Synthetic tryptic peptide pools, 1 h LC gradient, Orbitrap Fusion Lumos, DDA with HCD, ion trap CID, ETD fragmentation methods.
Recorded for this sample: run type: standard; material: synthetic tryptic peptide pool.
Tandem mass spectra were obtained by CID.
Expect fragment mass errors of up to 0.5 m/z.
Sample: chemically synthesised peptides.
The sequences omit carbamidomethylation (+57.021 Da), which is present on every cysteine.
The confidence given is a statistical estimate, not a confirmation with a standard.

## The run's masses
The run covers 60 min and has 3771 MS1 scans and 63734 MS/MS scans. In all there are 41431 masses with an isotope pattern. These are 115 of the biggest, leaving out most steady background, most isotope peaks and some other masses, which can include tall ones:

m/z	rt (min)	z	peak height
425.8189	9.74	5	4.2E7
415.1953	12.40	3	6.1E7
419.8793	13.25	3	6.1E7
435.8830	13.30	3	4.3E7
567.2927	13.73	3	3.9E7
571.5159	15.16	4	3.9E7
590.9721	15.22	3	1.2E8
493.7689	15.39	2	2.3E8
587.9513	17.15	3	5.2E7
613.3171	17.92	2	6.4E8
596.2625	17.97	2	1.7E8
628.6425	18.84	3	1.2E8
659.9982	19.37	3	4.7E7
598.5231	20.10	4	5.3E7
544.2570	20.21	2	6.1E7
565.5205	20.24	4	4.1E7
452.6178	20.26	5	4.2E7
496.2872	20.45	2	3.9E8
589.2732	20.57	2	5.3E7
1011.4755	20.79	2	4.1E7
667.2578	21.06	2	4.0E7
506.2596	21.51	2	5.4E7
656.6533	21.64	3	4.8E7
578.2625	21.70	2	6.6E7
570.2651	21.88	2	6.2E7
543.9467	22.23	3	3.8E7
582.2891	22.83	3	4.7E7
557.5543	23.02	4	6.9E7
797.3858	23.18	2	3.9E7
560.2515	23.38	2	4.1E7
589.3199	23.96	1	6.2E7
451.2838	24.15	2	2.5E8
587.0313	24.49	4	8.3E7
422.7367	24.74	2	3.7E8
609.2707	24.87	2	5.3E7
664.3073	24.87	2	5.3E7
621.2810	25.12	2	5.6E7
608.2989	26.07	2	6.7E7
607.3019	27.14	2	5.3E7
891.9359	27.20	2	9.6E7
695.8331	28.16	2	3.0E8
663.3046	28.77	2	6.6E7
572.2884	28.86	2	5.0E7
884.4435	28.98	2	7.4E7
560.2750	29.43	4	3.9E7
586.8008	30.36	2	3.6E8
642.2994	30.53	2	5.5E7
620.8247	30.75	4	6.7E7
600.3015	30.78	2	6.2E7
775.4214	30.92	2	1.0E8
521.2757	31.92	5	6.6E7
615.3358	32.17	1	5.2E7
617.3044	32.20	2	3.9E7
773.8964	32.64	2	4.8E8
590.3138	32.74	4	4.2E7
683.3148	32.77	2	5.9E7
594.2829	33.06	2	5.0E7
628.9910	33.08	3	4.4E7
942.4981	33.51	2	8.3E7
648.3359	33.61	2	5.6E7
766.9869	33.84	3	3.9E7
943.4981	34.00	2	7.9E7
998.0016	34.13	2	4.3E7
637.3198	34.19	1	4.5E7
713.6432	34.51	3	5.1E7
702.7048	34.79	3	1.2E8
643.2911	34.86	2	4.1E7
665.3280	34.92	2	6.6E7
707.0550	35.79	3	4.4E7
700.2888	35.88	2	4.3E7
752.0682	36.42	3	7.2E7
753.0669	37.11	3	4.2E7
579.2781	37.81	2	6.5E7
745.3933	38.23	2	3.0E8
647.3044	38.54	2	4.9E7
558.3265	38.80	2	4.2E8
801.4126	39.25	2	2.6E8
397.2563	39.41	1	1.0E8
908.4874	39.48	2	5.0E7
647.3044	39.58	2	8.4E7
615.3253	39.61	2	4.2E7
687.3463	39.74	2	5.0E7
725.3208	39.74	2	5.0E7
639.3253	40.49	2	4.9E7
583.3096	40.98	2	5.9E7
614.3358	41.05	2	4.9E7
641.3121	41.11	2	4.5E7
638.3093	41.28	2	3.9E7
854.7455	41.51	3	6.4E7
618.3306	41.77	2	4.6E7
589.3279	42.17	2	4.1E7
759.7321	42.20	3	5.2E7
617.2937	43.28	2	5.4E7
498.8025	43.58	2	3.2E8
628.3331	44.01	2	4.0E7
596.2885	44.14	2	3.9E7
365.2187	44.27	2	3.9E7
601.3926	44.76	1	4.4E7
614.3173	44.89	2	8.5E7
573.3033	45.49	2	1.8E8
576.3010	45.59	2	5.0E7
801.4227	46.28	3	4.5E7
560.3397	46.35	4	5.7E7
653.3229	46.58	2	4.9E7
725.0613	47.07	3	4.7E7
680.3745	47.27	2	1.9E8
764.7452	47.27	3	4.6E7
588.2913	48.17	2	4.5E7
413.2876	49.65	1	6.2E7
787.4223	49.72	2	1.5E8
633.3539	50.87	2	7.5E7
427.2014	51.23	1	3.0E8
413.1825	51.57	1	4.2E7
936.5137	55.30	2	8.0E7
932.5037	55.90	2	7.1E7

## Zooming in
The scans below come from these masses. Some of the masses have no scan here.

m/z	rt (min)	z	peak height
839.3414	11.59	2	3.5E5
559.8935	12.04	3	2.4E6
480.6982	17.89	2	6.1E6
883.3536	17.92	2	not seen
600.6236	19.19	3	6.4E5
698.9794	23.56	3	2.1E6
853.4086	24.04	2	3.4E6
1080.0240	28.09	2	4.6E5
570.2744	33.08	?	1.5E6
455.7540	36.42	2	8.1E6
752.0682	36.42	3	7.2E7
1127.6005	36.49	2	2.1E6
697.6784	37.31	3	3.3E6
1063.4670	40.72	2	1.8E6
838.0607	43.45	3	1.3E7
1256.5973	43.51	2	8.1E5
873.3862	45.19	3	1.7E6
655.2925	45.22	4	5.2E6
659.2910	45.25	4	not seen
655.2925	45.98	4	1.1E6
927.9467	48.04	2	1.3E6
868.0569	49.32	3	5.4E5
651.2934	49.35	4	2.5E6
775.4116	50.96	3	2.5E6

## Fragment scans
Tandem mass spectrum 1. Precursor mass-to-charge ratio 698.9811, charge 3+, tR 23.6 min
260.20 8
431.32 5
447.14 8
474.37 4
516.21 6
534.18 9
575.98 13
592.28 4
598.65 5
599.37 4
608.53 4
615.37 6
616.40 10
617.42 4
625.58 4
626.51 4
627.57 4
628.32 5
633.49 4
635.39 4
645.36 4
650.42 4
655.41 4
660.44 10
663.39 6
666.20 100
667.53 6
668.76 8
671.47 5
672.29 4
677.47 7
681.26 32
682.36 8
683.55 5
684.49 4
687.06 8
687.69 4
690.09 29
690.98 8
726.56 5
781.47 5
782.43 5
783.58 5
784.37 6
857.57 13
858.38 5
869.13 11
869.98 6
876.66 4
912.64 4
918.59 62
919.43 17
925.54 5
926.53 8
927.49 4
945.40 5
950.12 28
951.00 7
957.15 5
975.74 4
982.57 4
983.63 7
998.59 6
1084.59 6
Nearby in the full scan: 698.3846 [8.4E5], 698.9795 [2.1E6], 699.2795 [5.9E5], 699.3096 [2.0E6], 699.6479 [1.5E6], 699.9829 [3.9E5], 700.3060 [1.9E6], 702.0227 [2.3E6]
Peptide matches:
1) VPGQFDDADSSDSENRDLK - very strong
Explained peaks:
| m/z | ion |
|---|---|
| 260.20 | y2 |
| 575.98 | y10++ |
| 616.40 | a6 |
| 645.36 | y5 |
| 666.20 | y18+++ |
| 668.76 | y12++ |
| 857.57 | y15++ |
| 918.59 | b17++ |
| 945.40 | b9 |
| 950.12 | y17++ |
| 998.59 | y18++ |

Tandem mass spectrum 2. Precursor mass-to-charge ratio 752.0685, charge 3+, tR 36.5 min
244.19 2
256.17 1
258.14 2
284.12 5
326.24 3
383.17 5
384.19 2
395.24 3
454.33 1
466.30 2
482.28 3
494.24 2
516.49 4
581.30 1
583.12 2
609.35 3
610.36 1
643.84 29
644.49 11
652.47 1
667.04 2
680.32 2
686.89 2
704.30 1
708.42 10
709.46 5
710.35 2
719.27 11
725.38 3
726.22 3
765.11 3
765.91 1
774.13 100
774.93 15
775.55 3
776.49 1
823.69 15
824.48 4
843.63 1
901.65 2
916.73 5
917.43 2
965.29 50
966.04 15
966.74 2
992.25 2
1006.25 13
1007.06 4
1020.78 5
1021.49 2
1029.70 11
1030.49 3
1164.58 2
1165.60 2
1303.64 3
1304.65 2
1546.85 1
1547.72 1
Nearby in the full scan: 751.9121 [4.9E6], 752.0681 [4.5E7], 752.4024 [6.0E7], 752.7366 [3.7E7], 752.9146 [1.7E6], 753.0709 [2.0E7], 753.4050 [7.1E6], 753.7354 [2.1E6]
Peptide matches:
1) VPEPWVPPSSAPREPSSPLPK - strong
Explained peaks:
| m/z | ion |
|---|---|
| 326.24 | b3 |
| 395.24 | a4 |
| 516.49 | y15+++ |
| 609.35 | b5 |
| 610.36 | b5 isotope |
| 643.84 | y18+++ |
| 708.42 | b6 |
| 709.46 | b6 isotope |
| 719.27 | y20+++ |
| 765.11 | y15-H2O++ |
| 774.13 | y15++ |
| 823.69 | y16++ |
| 916.73 | y17++ |
| 965.29 | y18++ |
| 1006.25 | b19++ |
| 1020.78 | y19-H2O++ |
| 1029.70 | y19++ |
| 1546.85 | y15 |
| 1547.72 | y15 isotope |

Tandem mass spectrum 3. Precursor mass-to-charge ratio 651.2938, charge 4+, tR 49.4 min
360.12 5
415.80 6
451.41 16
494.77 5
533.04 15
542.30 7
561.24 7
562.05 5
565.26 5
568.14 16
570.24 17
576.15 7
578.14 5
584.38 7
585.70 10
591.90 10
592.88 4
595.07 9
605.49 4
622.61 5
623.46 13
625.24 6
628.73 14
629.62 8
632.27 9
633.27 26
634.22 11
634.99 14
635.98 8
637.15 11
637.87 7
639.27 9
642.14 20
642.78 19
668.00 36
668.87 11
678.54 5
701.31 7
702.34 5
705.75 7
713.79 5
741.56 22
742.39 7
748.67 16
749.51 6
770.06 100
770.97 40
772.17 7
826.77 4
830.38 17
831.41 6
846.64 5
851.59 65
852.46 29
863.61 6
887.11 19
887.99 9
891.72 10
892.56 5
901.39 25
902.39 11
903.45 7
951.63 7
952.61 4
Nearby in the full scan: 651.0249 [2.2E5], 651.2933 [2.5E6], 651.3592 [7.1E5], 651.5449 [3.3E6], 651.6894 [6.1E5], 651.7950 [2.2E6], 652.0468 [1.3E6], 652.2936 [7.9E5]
Peptide matches:
1) AGCAPLMEAYGFPWPEMLHCHK - strong
Explained peaks:
| m/z | ion |
|---|---|
| 360.12 | b4 |
| 568.14 | y13+++ |
| 570.24 | b6 |
| 591.90 | y14+++ |
| 634.99 | b12++ or y15+++ |
| 668.00 | y10++ |
| 701.31 | b7 |
| 741.56 | y11++ |
| 748.67 | y18+++ |
| 770.06 | y12++ |
| 830.38 | b8 |
| 831.41 | b8 isotope |
| 851.59 | y13++ |
| 887.11 | y14++ |
| 901.39 | b9 |
| 902.39 | b9 isotope |
| 951.63 | y15++ |

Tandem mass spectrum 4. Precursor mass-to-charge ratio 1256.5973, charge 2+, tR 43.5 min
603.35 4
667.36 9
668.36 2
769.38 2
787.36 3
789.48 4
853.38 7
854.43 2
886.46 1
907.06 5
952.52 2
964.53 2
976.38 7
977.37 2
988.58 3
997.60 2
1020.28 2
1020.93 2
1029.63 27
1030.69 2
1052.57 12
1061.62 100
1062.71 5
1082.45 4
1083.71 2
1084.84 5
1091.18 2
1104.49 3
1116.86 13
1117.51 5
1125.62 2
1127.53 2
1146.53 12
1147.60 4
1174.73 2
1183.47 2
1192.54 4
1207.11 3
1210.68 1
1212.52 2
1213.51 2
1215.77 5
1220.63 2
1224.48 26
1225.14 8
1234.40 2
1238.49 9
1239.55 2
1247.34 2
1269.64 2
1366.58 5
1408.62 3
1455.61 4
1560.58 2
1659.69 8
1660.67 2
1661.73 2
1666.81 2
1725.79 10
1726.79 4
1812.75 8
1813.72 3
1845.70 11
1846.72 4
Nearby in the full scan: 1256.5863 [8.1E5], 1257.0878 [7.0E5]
Peptide matches:
1) VYQPPDSPGYFDGHVWPM(+15.99)YLK - strong
Explained peaks:
| m/z | ion |
|---|---|
| 667.36 | y5 |
| 668.36 | y5 isotope |
| 787.36 | b7 |
| 853.38 | y6 |
| 854.43 | y6 isotope |
| 907.06 | y15++ |
| 952.52 | y7 |
| 1052.57 | y18-H2O++ |
| 1061.62 | y18++ |
| 1104.49 | b10 |
| 1125.62 | y19++ |
| 1146.53 | y9 |
| 1147.60 | y9 isotope |
| 1183.47 | b20++ |
| 1207.11 | y20++ |
| 1366.58 | b12 |
| 1408.62 | y11 |
| 1560.58 | b14 |
| 1659.69 | b15 |
| 1660.67 | b15 isotope |
| 1725.79 | y14 |
| 1726.79 | y14 isotope |
| 1812.75 | y15 |
| 1813.72 | y15 isotope |
| 1845.70 | b16 |
| 1846.72 | b16 isotope |

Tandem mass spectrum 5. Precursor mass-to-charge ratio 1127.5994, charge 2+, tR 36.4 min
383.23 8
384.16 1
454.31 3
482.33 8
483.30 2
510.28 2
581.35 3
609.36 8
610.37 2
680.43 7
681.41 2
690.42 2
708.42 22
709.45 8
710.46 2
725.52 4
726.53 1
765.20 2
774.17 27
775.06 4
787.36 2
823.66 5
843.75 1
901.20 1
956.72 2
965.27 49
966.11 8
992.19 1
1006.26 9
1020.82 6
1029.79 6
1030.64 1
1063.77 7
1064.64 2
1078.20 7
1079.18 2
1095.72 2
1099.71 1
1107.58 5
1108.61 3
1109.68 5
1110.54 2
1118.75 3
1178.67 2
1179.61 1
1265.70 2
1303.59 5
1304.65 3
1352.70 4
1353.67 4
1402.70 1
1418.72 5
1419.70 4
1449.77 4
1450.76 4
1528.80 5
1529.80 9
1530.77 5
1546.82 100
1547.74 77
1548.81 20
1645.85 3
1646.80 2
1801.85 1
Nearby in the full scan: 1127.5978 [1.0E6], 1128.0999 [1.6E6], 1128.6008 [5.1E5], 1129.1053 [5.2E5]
Same neutral mass as scan 2, in a different charge state and at about the same time. Recurring here: that scan's b5, b6, b19++, y15, y15++, y16++, y18++ and y19++.
Peptide matches:
1) VPEPWVPPSSAPREPSSPLPK - very strong
Explained peaks:
| m/z | ion |
|---|---|
| 454.31 | y4 |
| 581.35 | a5 |
| 609.36 | b5 |
| 680.43 | a6 |
| 690.42 | b6-H2O |
| 708.42 | b6 |
| 709.45 | b6 isotope |
| 774.17 | y15++ |
| 787.36 | b7-H2O |
| 823.66 | y16++ |
| 965.27 | y18++ |
| 1006.26 | b19++ |
| 1029.79 | y19++ |
| 1078.20 | y20++ |
| 1107.58 | y10 |
| 1108.61 | y10 isotope |
| 1118.75 | prec-H2O++ |
| 1178.67 | y11 |
| 1179.61 | y11 isotope |
| 1352.70 | y13 |
| 1353.67 | y13 isotope |
| 1449.77 | y14 |
| 1450.76 | y14 isotope |
| 1528.80 | y15-H2O |
| 1529.80 | b14 |
| 1530.77 | b14 isotope |
| 1546.82 | y15 |
| 1547.74 | y15 isotope |
| 1645.85 | y16 |
| 1646.80 | y16 isotope |

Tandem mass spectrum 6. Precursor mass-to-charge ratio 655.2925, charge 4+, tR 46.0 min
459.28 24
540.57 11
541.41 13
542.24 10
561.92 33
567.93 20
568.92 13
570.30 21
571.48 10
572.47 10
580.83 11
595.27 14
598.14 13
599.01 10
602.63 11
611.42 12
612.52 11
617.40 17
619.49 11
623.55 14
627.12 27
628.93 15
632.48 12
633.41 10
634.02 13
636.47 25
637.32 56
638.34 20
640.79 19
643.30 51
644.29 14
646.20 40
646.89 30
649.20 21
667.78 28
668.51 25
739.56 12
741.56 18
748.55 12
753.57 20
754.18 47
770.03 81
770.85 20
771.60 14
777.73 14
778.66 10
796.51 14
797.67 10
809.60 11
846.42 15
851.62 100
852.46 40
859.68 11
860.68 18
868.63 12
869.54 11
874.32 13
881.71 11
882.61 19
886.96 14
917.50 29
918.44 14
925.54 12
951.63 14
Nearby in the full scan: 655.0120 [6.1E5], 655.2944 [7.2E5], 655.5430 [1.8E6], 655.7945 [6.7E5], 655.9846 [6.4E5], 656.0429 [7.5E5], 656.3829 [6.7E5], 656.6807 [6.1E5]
Relative to scan 3, the neutral mass is about 15.99 Da heavier. The peaks in common include scan 3's b6, y11++, y12++, y13++, y14++ and y15++. Shifted by that mass: scan 3's b8 to 846.42, b9 to 917.50.
Peptide matches:
1) AGCAPLM(+15.99)EAYGFPWPEMLHCHK - very strong
Explained peaks:
| m/z | ion |
|---|---|
| 570.30 | b6 |
| 571.48 | b6 isotope |
| 741.56 | y11++ |
| 770.03 | y12++ |
| 846.42 | b8 |
| 851.62 | y13++ |
| 886.96 | y14++ |
| 917.50 | b9 |
| 918.44 | b9 isotope |
| 951.63 | y15++ |

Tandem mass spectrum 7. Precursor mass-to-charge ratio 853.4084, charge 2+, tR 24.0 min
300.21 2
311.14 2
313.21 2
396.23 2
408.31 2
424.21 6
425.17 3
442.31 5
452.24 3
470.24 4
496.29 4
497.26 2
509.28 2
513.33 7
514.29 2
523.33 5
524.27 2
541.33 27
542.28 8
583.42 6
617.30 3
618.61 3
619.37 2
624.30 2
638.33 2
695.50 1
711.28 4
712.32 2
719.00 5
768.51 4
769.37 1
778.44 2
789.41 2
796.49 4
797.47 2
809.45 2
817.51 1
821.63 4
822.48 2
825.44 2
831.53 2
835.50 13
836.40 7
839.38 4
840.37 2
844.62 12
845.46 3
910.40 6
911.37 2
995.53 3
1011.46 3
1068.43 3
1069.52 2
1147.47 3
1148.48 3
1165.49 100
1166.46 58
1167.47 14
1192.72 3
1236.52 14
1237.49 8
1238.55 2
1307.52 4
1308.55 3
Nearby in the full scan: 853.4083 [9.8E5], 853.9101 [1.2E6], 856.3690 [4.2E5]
Peptide matches:
1) GLVEAAPGTAQSDTTCK - very strong
Explained peaks:
| m/z | ion |
|---|---|
| 442.31 | a5 |
| 452.24 | b5-H2O |
| 470.24 | b5 |
| 509.28 | y4 |
| 513.33 | a6 |
| 523.33 | b6-H2O |
| 524.27 | b6-H2O isotope |
| 541.33 | b6 |
| 542.28 | b6 isotope |
| 583.42 | y11++ |
| 638.33 | b7 |
| 711.28 | y6 |
| 712.32 | y6 isotope |
| 719.00 | y14++ |
| 778.44 | b9-H2O |
| 796.49 | b9 |
| 797.47 | b9 isotope |
| 839.38 | y7 |
| 840.37 | y7 isotope |
| 844.62 | prec-H2O++ |
| 910.40 | y8 |
| 911.37 | y8 isotope |
| 995.53 | b11 |
| 1011.46 | y9 |
| 1068.43 | y10 |
| 1069.52 | y10 isotope |
| 1147.47 | y11-H2O |
| 1165.49 | y11 |
| 1166.46 | y11 isotope |
| 1236.52 | y12 |
| 1237.49 | y12 isotope |
| 1307.52 | y13 |
| 1308.55 | y13 isotope |

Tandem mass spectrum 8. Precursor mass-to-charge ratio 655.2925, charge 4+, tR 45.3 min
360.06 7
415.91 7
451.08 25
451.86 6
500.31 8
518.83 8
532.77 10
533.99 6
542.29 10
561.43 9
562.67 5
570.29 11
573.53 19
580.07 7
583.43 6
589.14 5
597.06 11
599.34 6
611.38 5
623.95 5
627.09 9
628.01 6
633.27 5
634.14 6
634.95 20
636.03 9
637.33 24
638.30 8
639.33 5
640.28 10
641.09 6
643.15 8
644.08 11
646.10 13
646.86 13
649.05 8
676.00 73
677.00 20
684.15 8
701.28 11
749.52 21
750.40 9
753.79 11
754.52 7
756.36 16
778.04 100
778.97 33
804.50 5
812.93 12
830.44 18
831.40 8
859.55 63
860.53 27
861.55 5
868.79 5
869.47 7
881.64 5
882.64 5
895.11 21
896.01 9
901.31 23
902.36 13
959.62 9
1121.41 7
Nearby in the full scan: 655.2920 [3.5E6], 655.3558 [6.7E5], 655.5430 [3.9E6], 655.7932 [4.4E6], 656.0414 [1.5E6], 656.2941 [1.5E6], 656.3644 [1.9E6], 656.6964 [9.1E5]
Compared with scan 3, the neutral mass is about 15.99 Da heavier. Shared peaks include scan 3's b4, b6, b7, b8 and b9. Moved by the same mass, divided by the ion's charge: that scan's y10++ to 676.00, y11++ to 749.52, y12++ to 778.04, y13++ to 859.55, y13+++ to 573.53.
Peptide matches:
1) AGCAPLMEAYGFPWPEM(+15.99)LHCHK - strong
Explained peaks:
| m/z | ion |
|---|---|
| 360.06 | b4 |
| 542.29 | a6 |
| 561.43 | b11++ |
| 570.29 | b6 |
| 573.53 | y13+++ |
| 597.06 | y14+++ |
| 634.95 | b12++ |
| 640.28 | y15+++ |
| 676.00 | y10++ |
| 701.28 | b7 |
| 749.52 | y11++ |
| 753.79 | y18+++ |
| 778.04 | y12++ |
| 830.44 | b8 |
| 831.40 | b8 isotope |
| 859.55 | y13++ |
| 895.11 | y14++ |
| 901.31 | b9 |
| 902.36 | b9 isotope |
| 959.62 | y15++ |
| 1121.41 | b11 |

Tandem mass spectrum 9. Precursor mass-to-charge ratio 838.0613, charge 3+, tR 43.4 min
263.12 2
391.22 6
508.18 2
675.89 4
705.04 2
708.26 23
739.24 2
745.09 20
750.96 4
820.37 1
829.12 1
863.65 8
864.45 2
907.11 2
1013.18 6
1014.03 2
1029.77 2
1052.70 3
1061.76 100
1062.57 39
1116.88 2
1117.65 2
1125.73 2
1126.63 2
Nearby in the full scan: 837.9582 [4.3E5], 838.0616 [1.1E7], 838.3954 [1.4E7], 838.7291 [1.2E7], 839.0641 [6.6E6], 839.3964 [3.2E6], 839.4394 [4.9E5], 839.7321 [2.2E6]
Peptide matches:
1) VYQPPDSPGYFDGHVWPM(+15.99)YLK - strong
Explained peaks:
| m/z | ion |
|---|---|
| 263.12 | b2 |
| 391.22 | b3 |
| 675.89 | y17+++ |
| 708.26 | y18+++ |
| 745.09 | y19-H2O+++ or y19-NH3+++ |
| 750.96 | y19+++ |
| 863.65 | y14++ |
| 907.11 | y15++ |
| 1013.18 | y17++ |
| 1052.70 | y18-H2O++ |
| 1061.76 | y18++ |

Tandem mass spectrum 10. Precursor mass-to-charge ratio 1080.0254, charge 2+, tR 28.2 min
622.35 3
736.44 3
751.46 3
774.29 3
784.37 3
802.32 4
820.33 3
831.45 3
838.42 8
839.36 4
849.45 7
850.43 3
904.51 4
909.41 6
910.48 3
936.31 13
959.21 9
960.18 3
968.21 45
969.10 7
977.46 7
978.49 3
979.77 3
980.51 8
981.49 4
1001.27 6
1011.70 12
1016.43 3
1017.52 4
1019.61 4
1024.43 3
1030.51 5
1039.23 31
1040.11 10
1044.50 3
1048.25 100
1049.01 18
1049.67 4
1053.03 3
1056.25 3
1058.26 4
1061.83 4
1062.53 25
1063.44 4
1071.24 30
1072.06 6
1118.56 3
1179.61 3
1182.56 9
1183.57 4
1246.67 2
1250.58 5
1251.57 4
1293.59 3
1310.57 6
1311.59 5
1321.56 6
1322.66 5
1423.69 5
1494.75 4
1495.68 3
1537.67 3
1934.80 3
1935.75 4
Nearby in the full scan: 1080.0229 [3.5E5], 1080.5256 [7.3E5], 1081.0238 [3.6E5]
Peptide matches:
1) HSPAGSQALQTTAASELM(+15.99)SQK - very strong
Explained peaks:
| m/z | ion |
|---|---|
| 622.35 | y5 |
| 736.44 | b8 |
| 751.46 | y6 |
| 820.33 | y7-H2O |
| 831.45 | b9-H2O |
| 838.42 | y7 |
| 839.36 | y7 isotope |
| 849.45 | b9 |
| 850.43 | b9 isotope |
| 909.41 | y8 |
| 910.48 | y8 isotope |
| 959.21 | y19-H2O++ |
| 968.21 | y19++ |
| 977.46 | b10 |
| 978.49 | b10 isotope |
| 980.51 | y9 |
| 981.49 | y9 isotope |
| 1011.70 | y20++ |
| 1071.24 | prec-H2O++ |
| 1179.61 | b12 |
| 1182.56 | y11 |
| 1183.57 | y11 isotope |
| 1250.58 | b13 |
| 1251.57 | b13 isotope |
| 1310.57 | y12 |
| 1311.59 | y12 isotope |
| 1321.56 | b14 |
| 1322.66 | b14 isotope |
| 1423.69 | y13 |
| 1494.75 | y14 |
| 1495.68 | y14 isotope |
| 1537.67 | b16 |

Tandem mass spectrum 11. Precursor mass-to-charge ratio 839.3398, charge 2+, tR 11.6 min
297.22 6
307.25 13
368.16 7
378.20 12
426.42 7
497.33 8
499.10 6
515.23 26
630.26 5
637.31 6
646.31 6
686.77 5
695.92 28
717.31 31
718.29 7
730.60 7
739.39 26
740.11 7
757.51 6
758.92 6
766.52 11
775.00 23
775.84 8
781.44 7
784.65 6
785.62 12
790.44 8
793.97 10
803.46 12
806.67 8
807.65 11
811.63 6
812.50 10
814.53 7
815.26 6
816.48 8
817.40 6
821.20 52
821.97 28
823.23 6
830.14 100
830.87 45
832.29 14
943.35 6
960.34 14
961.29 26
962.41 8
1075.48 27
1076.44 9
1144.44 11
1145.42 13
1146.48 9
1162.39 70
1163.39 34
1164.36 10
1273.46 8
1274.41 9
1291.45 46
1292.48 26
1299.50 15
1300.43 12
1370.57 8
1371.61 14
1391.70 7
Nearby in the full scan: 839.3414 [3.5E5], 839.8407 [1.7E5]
Peptide matches:
1) EASVESNEDSDHACK - very strong
Explained peaks:
| m/z | ion |
|---|---|
| 307.25 | y2 |
| 378.20 | y3 |
| 497.33 | y4-H2O |
| 515.23 | y4 |
| 630.26 | y5 |
| 637.31 | y11-H2O++ |
| 646.31 | y11++ |
| 695.92 | y12++ |
| 717.31 | y6 or b7 |
| 739.39 | y13++ |
| 775.00 | y14++ |
| 815.26 | y7-NH3 |
| 830.14 | prec-H2O++ |
| 832.29 | y7 |
| 961.29 | y8 or b9 |
| 1075.48 | y9 |
| 1076.44 | y9 isotope |
| 1144.44 | y10-H2O |
| 1145.42 | b11-H2O or y10-NH3 |
| 1162.39 | y10 |
| 1273.46 | y11-H2O |
| 1274.41 | y11-NH3 |
| 1291.45 | y11 |
| 1292.48 | y11 isotope |
| 1371.61 | b13 |

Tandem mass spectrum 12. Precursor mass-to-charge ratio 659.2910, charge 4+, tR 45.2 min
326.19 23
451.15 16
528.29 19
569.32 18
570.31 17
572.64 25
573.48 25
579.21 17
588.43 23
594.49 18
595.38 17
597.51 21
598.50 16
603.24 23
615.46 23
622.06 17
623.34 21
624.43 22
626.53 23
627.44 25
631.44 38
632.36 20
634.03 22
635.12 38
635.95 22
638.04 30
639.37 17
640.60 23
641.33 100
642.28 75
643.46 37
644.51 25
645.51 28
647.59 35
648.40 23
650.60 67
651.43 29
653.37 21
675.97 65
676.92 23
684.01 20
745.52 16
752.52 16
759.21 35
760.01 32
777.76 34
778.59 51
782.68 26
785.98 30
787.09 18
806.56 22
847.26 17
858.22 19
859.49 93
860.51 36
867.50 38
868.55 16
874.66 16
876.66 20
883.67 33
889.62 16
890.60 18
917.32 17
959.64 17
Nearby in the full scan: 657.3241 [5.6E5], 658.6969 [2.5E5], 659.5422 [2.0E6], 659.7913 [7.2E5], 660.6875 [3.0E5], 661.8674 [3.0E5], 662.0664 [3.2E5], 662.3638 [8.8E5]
Compared with scan 6, the neutral mass is about 15.99 Da heavier. The peaks in common include that scan's b9. Moved by the same mass, divided by the ion's charge: scan 6's y12++ to 777.76, y13++ to 859.49, y15++ to 959.64.
Peptide matches:
1) AGCAPLM(+15.99)EAYGFPWPEM(+15.99)LHCHK - strong
Explained peaks:
| m/z | ion |
|---|---|
| 569.32 | b11++ |
| 627.44 | y9++ |
| 675.97 | y10++ |
| 759.21 | y18+++ |
| 777.76 | y12++ |
| 859.49 | y13++ |
| 917.32 | b9 |
| 959.64 | y15++ |

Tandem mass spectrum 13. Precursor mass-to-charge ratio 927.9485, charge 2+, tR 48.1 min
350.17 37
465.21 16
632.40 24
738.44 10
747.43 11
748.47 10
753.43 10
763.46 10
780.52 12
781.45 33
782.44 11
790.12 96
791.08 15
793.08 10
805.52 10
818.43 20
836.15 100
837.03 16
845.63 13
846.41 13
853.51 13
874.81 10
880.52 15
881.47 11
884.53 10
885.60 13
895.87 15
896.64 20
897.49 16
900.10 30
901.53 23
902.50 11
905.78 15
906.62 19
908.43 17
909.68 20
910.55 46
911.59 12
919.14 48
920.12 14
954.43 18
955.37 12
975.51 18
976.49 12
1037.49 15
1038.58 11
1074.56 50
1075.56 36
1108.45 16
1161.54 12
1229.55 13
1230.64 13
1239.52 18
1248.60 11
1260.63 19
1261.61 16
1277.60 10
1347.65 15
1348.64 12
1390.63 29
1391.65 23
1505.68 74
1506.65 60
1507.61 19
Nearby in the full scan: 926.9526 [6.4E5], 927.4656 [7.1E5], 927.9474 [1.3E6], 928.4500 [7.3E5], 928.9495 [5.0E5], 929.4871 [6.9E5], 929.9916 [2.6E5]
Peptide matches:
1) YLPELMAEKDSLDPSF - very strong
Explained peaks:
| m/z | ion |
|---|---|
| 350.17 | y3 |
| 465.21 | y4 |
| 747.43 | b6 |
| 790.12 | y14++ |
| 818.43 | b7 |
| 908.43 | y8 |
| 919.14 | prec-H2O++ |
| 1037.49 | y9 |
| 1038.58 | y9 isotope |
| 1108.45 | y10 |
| 1239.52 | y11 |
| 1260.63 | b11-NH3 |
| 1261.61 | b11-NH3 isotope |
| 1277.60 | b11 |
| 1390.63 | b12 |
| 1391.65 | b12 isotope |
| 1505.68 | b13 |
| 1506.65 | b13 isotope |

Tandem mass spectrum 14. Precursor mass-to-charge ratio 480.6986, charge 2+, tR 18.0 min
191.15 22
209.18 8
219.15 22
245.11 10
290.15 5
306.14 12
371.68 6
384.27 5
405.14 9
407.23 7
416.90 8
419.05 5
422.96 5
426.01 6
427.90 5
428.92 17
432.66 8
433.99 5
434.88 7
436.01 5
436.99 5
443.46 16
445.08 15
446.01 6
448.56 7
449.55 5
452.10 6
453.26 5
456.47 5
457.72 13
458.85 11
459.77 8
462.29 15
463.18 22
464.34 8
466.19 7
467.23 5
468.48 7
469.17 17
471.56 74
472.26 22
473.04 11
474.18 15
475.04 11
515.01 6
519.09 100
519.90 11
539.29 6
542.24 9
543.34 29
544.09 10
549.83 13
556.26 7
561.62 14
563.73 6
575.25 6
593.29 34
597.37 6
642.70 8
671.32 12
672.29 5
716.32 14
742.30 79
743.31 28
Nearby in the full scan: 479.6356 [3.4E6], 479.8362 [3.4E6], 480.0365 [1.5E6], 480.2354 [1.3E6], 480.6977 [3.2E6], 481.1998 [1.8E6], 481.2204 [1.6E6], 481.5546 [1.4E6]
Peptide matches:
1) AFAEHCPE - very strong
Explained peaks:
| m/z | ion |
|---|---|
| 191.15 | a2 |
| 219.15 | b2 |
| 245.11 | y2 |
| 290.15 | b3 |
| 405.14 | y3 |
| 471.56 | prec-H2O++ |
| 542.24 | y4 |
| 556.26 | b5 |
| 671.32 | y5 |
| 672.29 | y5 isotope |
| 716.32 | b6 |
| 742.30 | y6 |
| 743.31 | y6 isotope |

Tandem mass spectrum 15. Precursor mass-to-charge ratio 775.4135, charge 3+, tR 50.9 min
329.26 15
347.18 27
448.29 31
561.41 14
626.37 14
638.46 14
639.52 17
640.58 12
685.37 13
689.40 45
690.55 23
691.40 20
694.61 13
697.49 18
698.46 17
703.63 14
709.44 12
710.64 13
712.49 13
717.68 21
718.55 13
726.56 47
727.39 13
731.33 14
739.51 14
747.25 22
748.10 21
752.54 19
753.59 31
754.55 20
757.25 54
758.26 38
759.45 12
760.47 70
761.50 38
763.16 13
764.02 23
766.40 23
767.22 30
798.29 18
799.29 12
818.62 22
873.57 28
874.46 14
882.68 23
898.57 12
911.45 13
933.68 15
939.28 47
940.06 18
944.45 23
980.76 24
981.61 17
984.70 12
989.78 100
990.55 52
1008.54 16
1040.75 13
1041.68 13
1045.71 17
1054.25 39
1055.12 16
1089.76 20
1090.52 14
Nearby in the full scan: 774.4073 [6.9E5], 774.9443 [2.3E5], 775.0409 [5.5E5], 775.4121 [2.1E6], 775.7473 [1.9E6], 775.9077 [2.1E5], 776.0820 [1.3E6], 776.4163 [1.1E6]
Peptide matches:
1) MELAHSLLLNEEALAQITEAK - very strong
Explained peaks:
| m/z | ion |
|---|---|
| 347.18 | y3 |
| 448.29 | y4 |
| 561.41 | y5 |
| 626.37 | b11++ |
| 689.40 | y6 |
| 690.55 | y6 isotope |
| 726.56 | b13++ |
| 760.47 | y7 |
| 761.50 | y7 isotope |
| 818.62 | b15++ |
| 873.57 | y8 |
| 874.46 | y8 isotope |
| 882.68 | b16++ |
| 939.28 | b17++ |
| 944.45 | y9 |
| 989.78 | b18++ |
| 1008.54 | b9 |
| 1054.25 | b19++ |
| 1089.76 | b20++ |

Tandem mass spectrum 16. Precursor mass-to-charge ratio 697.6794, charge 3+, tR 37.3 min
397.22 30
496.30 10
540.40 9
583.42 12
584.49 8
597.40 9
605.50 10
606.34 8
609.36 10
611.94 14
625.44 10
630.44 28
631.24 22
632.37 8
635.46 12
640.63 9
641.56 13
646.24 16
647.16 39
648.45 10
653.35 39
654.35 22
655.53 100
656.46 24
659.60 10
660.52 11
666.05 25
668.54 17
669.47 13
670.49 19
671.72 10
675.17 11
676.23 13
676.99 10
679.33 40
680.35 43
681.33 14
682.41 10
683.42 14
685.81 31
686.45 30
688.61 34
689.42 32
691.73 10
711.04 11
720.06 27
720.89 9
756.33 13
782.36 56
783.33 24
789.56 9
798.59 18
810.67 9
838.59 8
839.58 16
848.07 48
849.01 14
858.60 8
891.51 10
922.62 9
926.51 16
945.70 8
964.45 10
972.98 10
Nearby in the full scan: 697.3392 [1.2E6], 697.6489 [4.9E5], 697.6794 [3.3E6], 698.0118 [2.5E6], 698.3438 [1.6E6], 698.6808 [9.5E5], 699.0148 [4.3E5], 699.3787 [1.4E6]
Peptide matches:
1) PHYAAIEPDGNGLM(+15.99)IVSYK - very strong
Explained peaks:
| m/z | ion |
|---|---|
| 397.22 | y3 |
| 496.30 | y4 |
| 540.40 | b5 or y10-H2O++ |
| 583.42 | b11++ |
| 609.36 | y5 |
| 611.94 | b12++ |
| 653.35 | b6 |
| 654.35 | b6 isotope |
| 655.53 | y12++ |
| 668.54 | b13++ |
| 720.06 | y13++ |
| 756.33 | y6 |
| 782.36 | b7 |
| 783.33 | b7 isotope |
| 798.59 | b15++ |
| 838.59 | y16-H2O++ |
| 891.51 | b17++ |
| 926.51 | y8 |
| 972.98 | b18++ |

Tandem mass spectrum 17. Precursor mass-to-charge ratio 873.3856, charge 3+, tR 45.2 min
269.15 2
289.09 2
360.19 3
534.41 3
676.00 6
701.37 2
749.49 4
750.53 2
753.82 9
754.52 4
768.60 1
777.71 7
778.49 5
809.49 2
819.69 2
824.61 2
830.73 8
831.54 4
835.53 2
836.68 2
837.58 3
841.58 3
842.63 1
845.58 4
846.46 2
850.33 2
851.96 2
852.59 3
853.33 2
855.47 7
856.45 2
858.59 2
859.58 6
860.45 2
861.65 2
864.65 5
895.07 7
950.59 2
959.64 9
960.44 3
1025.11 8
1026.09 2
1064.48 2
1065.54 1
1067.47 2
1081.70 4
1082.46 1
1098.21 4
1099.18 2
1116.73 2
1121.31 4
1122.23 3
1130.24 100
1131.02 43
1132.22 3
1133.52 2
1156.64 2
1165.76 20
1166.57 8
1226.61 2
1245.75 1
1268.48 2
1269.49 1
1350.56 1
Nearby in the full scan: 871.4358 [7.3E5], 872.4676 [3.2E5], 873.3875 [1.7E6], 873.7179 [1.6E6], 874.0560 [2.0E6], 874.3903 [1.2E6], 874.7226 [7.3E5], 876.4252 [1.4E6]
The same neutral mass as scan 8, in a different charge state and at about the same time. Recurring here: scan 8's b4, b7, y10++, y11++, y13++, y14++, y15++ and y18+++.
Peptide matches:
1) AGCAPLMEAYGFPWPEM(+15.99)LHCHK - very strong
Explained peaks:
| m/z | ion |
|---|---|
| 289.09 | b3 |
| 360.19 | b4 |
| 534.41 | y8++ |
| 676.00 | y10++ |
| 701.37 | b7 |
| 749.49 | y11++ |
| 753.82 | y18+++ |
| 830.73 | y20+++ or b8 |
| 841.58 | y6 |
| 842.63 | y6 isotope |
| 859.58 | y13++ |
| 895.07 | y14++ |
| 959.64 | y15++ |
| 1025.11 | y16++ |
| 1067.47 | y8 |
| 1081.70 | y17++ |
| 1130.24 | y18++ |
| 1165.76 | y19++ |

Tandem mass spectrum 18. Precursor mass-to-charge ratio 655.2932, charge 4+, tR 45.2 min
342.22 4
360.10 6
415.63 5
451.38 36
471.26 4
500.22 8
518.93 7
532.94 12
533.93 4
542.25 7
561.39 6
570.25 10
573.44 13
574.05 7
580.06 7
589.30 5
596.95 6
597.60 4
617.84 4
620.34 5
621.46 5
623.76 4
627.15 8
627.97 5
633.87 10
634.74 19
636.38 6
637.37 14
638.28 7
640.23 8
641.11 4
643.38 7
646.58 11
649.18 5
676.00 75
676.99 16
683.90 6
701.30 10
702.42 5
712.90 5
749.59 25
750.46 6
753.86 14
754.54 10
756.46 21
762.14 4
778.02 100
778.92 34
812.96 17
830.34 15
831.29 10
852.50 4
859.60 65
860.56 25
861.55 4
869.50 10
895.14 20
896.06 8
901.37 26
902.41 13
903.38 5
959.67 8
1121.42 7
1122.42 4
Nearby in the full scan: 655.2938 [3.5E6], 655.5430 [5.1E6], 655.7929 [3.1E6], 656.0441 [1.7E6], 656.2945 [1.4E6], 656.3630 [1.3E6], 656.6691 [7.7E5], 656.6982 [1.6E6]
The same precursor as scan 8 and at about the same time. The peaks in common include that scan's y10++, y11++, y12++, y13++, y13+++, y14++, y15++ and y18+++.
Peptide matches:
1) AGCAPLMEAYGFPWPEM(+15.99)LHCHK - strong
Explained peaks:
| m/z | ion |
|---|---|
| 360.10 | b4 |
| 451.38 | b9++ |
| 500.22 | y11+++ |
| 532.94 | b10++ |
| 561.39 | b11++ |
| 570.25 | b6 |
| 573.44 | y13+++ |
| 634.74 | b12++ |
| 676.00 | y10++ |
| 701.30 | b7 |
| 702.42 | b7 isotope |
| 749.59 | y11++ |
| 753.86 | y18+++ |
| 778.02 | y12++ |
| 830.34 | b8 |
| 831.29 | b8 isotope |
| 859.60 | y13++ |
| 895.14 | y14++ |
| 901.37 | b9 |
| 902.41 | b9 isotope |
| 959.67 | y15++ |
| 1121.42 | b11 |
| 1122.42 | b11 isotope |

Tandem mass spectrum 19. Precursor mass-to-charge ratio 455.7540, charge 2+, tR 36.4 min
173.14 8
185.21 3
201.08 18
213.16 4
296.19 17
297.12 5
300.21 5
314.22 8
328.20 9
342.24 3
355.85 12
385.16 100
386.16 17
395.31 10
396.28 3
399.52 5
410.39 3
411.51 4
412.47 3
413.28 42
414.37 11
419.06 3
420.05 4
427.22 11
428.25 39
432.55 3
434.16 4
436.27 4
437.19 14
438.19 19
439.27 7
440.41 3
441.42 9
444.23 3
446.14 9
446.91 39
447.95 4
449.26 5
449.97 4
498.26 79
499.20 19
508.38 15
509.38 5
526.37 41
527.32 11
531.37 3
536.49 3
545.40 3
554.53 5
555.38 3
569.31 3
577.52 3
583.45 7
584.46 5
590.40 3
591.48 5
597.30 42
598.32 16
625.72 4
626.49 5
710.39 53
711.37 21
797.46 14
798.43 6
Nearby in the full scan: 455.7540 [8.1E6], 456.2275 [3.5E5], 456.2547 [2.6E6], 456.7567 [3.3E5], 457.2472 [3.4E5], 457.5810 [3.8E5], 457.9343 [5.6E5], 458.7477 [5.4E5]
Peptide matches:
1) ISLVLGGDH - very strong
Explained peaks:
| m/z | ion |
|---|---|
| 173.14 | a2 |
| 201.08 | b2 |
| 296.19 | b3-H2O |
| 314.22 | b3 |
| 328.20 | y3 |
| 355.85 | y7++ |
| 385.16 | y4 |
| 386.16 | y4 isotope |
| 395.31 | b4-H2O |
| 396.28 | b4-H2O isotope |
| 413.28 | b4 |
| 414.37 | b4 isotope |
| 446.91 | prec-H2O++ |
| 498.26 | y5 |
| 499.20 | y5 isotope |
| 508.38 | b5-H2O |
| 509.38 | b5-H2O isotope |
| 526.37 | b5 |
| 527.32 | b5 isotope |
| 583.45 | b6 |
| 597.30 | y6 |
| 598.32 | y6 isotope |
| 710.39 | y7 |
| 711.37 | y7 isotope |
| 797.46 | y8 |
| 798.43 | y8 isotope |

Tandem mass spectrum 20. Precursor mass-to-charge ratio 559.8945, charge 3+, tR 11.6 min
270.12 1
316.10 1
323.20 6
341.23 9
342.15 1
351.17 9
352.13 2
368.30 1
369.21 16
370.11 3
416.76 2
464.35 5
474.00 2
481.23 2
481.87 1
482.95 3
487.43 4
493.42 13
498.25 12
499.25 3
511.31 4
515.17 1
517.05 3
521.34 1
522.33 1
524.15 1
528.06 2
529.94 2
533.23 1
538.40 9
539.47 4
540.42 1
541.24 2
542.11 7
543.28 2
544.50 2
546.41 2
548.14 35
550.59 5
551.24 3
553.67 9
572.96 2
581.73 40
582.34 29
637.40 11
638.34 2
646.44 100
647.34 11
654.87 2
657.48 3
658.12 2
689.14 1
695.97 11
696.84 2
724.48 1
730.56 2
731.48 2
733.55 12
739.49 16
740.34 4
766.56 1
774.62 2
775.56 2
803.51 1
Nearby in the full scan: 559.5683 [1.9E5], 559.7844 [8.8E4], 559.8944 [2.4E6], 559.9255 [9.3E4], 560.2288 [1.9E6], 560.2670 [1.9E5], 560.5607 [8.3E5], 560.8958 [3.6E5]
Same neutral mass as scan 11, at another charge and at about the same time. Recurring here: that scan's y11++, y12++ and y13++.
Peptide matches:
1) EASVESNEDSDHACK - very strong
Explained peaks:
| m/z | ion |
|---|---|
| 369.21 | b4-H2O |
| 370.11 | b4-H2O isotope |
| 493.42 | y13+++ |
| 498.25 | b5-H2O or y4-NH3 |
| 538.40 | y9++ |
| 581.73 | y10++ |
| 637.40 | y11-H2O++ |
| 646.44 | y11++ |
| 695.97 | y12++ |
| 739.49 | y13++ |

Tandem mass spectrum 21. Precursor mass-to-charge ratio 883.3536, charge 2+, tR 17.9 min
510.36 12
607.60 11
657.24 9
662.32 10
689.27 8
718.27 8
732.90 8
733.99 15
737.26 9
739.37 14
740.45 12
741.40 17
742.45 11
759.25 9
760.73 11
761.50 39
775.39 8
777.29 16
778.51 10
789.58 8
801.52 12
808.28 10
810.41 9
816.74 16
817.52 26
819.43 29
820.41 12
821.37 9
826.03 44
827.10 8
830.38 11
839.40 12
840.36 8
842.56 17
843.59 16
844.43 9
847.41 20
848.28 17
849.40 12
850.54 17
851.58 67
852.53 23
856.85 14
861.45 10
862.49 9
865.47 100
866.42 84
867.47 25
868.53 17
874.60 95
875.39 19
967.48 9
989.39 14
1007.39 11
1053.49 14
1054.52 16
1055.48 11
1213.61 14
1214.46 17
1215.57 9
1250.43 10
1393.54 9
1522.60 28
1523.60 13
Peptide matches:
1) GIETDSGVDDDM(+15.99)ACHK - strong
Explained peaks:
| m/z | ion |
|---|---|
| 662.32 | y5 |
| 733.99 | y13++ |
| 741.40 | b8-H2O |
| 759.25 | b8 or y6-H2O |
| 777.29 | y6 |
| 789.58 | y14-H2O++ |
| 874.60 | prec-H2O++ |
| 989.39 | b10 |
| 1007.39 | y8 |
| 1250.43 | y11 |

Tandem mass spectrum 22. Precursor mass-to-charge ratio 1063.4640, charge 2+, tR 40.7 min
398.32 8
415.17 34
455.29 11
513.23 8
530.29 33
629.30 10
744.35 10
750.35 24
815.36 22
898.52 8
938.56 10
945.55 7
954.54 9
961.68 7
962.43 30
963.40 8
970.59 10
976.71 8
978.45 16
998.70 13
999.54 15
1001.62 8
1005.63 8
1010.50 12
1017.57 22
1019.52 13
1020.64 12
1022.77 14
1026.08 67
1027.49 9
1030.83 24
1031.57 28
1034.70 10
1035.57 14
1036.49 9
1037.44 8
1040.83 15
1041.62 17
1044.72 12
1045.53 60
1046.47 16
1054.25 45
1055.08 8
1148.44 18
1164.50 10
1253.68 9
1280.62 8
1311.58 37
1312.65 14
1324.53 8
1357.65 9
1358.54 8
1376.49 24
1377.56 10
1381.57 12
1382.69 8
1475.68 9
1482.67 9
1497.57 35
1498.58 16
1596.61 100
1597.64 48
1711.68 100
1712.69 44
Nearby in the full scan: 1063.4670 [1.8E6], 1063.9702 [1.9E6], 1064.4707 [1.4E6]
Peptide matches:
1) LCHPELPDGEYWVDPNQG - strong
Explained peaks:
| m/z | ion |
|---|---|
| 398.32 | y4-NH3 |
| 415.17 | y4 |
| 513.23 | y5-NH3 |
| 530.29 | y5 |
| 629.30 | y6 |
| 750.35 | b6 |
| 815.36 | y7 |
| 962.43 | b8 |
| 963.40 | b8 isotope |
| 978.45 | y8 |
| 1019.52 | b9 |
| 1026.08 | b17++ |
| 1054.25 | prec-H2O++ |
| 1148.44 | b10 |
| 1164.50 | y10 |
| 1311.58 | b11 |
| 1312.65 | b11 isotope |
| 1376.49 | y12 |
| 1377.56 | y12 isotope |
| 1497.57 | b12 |
| 1498.58 | b12 isotope |
| 1596.61 | b13 |
| 1597.64 | b13 isotope |
| 1711.68 | b14 |
| 1712.69 | b14 isotope |

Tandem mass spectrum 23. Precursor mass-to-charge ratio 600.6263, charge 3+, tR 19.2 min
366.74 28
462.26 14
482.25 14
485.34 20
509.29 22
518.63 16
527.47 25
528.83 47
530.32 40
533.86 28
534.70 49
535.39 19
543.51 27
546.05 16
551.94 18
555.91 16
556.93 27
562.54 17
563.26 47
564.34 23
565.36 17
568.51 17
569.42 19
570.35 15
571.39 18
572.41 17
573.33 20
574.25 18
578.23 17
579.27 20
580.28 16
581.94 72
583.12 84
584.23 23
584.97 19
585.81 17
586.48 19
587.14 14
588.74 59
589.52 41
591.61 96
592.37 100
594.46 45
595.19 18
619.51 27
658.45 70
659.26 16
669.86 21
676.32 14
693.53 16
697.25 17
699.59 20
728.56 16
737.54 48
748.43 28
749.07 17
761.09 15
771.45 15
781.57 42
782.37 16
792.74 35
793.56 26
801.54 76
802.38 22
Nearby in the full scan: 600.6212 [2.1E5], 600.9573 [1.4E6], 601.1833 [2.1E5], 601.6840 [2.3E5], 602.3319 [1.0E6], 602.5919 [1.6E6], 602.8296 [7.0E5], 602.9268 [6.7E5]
Peptide matches:
1) VQVSAGDSHTAALTDDGR - strong
Explained peaks:
| m/z | ion |
|---|---|
| 462.26 | y4 |
| 485.34 | b5 |
| 527.47 | b11++ |
| 528.83 | y10++ |
| 563.26 | y5 |
| 564.34 | y5 isotope |
| 619.51 | b13++ |
| 658.45 | y13++ |
| 669.86 | b14++ |
| 676.32 | y6 |
| 737.54 | y15++ |

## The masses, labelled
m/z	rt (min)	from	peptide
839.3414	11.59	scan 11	EASVESNEDSDHACK
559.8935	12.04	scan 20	EASVESNEDSDHACK
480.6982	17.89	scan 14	AFAEHCPE
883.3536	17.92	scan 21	GIETDSGVDDDM(+15.99)ACHK
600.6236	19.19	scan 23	VQVSAGDSHTAALTDDGR
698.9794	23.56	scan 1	VPGQFDDADSSDSENRDLK
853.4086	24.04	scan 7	GLVEAAPGTAQSDTTCK
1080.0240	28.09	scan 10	HSPAGSQALQTTAASELM(+15.99)SQK
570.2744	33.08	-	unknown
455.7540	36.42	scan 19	ISLVLGGDH
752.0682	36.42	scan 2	VPEPWVPPSSAPREPSSPLPK
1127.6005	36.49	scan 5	VPEPWVPPSSAPREPSSPLPK
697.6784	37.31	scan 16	PHYAAIEPDGNGLM(+15.99)IVSYK
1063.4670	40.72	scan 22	LCHPELPDGEYWVDPNQG
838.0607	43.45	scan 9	VYQPPDSPGYFDGHVWPM(+15.99)YLK
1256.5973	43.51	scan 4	VYQPPDSPGYFDGHVWPM(+15.99)YLK
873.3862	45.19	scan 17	AGCAPLMEAYGFPWPEM(+15.99)LHCHK
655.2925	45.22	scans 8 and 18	AGCAPLMEAYGFPWPEM(+15.99)LHCHK
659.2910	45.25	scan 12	AGCAPLM(+15.99)EAYGFPWPEM(+15.99)LHCHK
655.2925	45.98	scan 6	AGCAPLM(+15.99)EAYGFPWPEMLHCHK
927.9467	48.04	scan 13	YLPELMAEKDSLDPSF
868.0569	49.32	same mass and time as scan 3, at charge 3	AGCAPLMEAYGFPWPEMLHCHK
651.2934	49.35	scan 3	AGCAPLMEAYGFPWPEMLHCHK
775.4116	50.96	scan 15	MELAHSLLLNEEALAQITEAK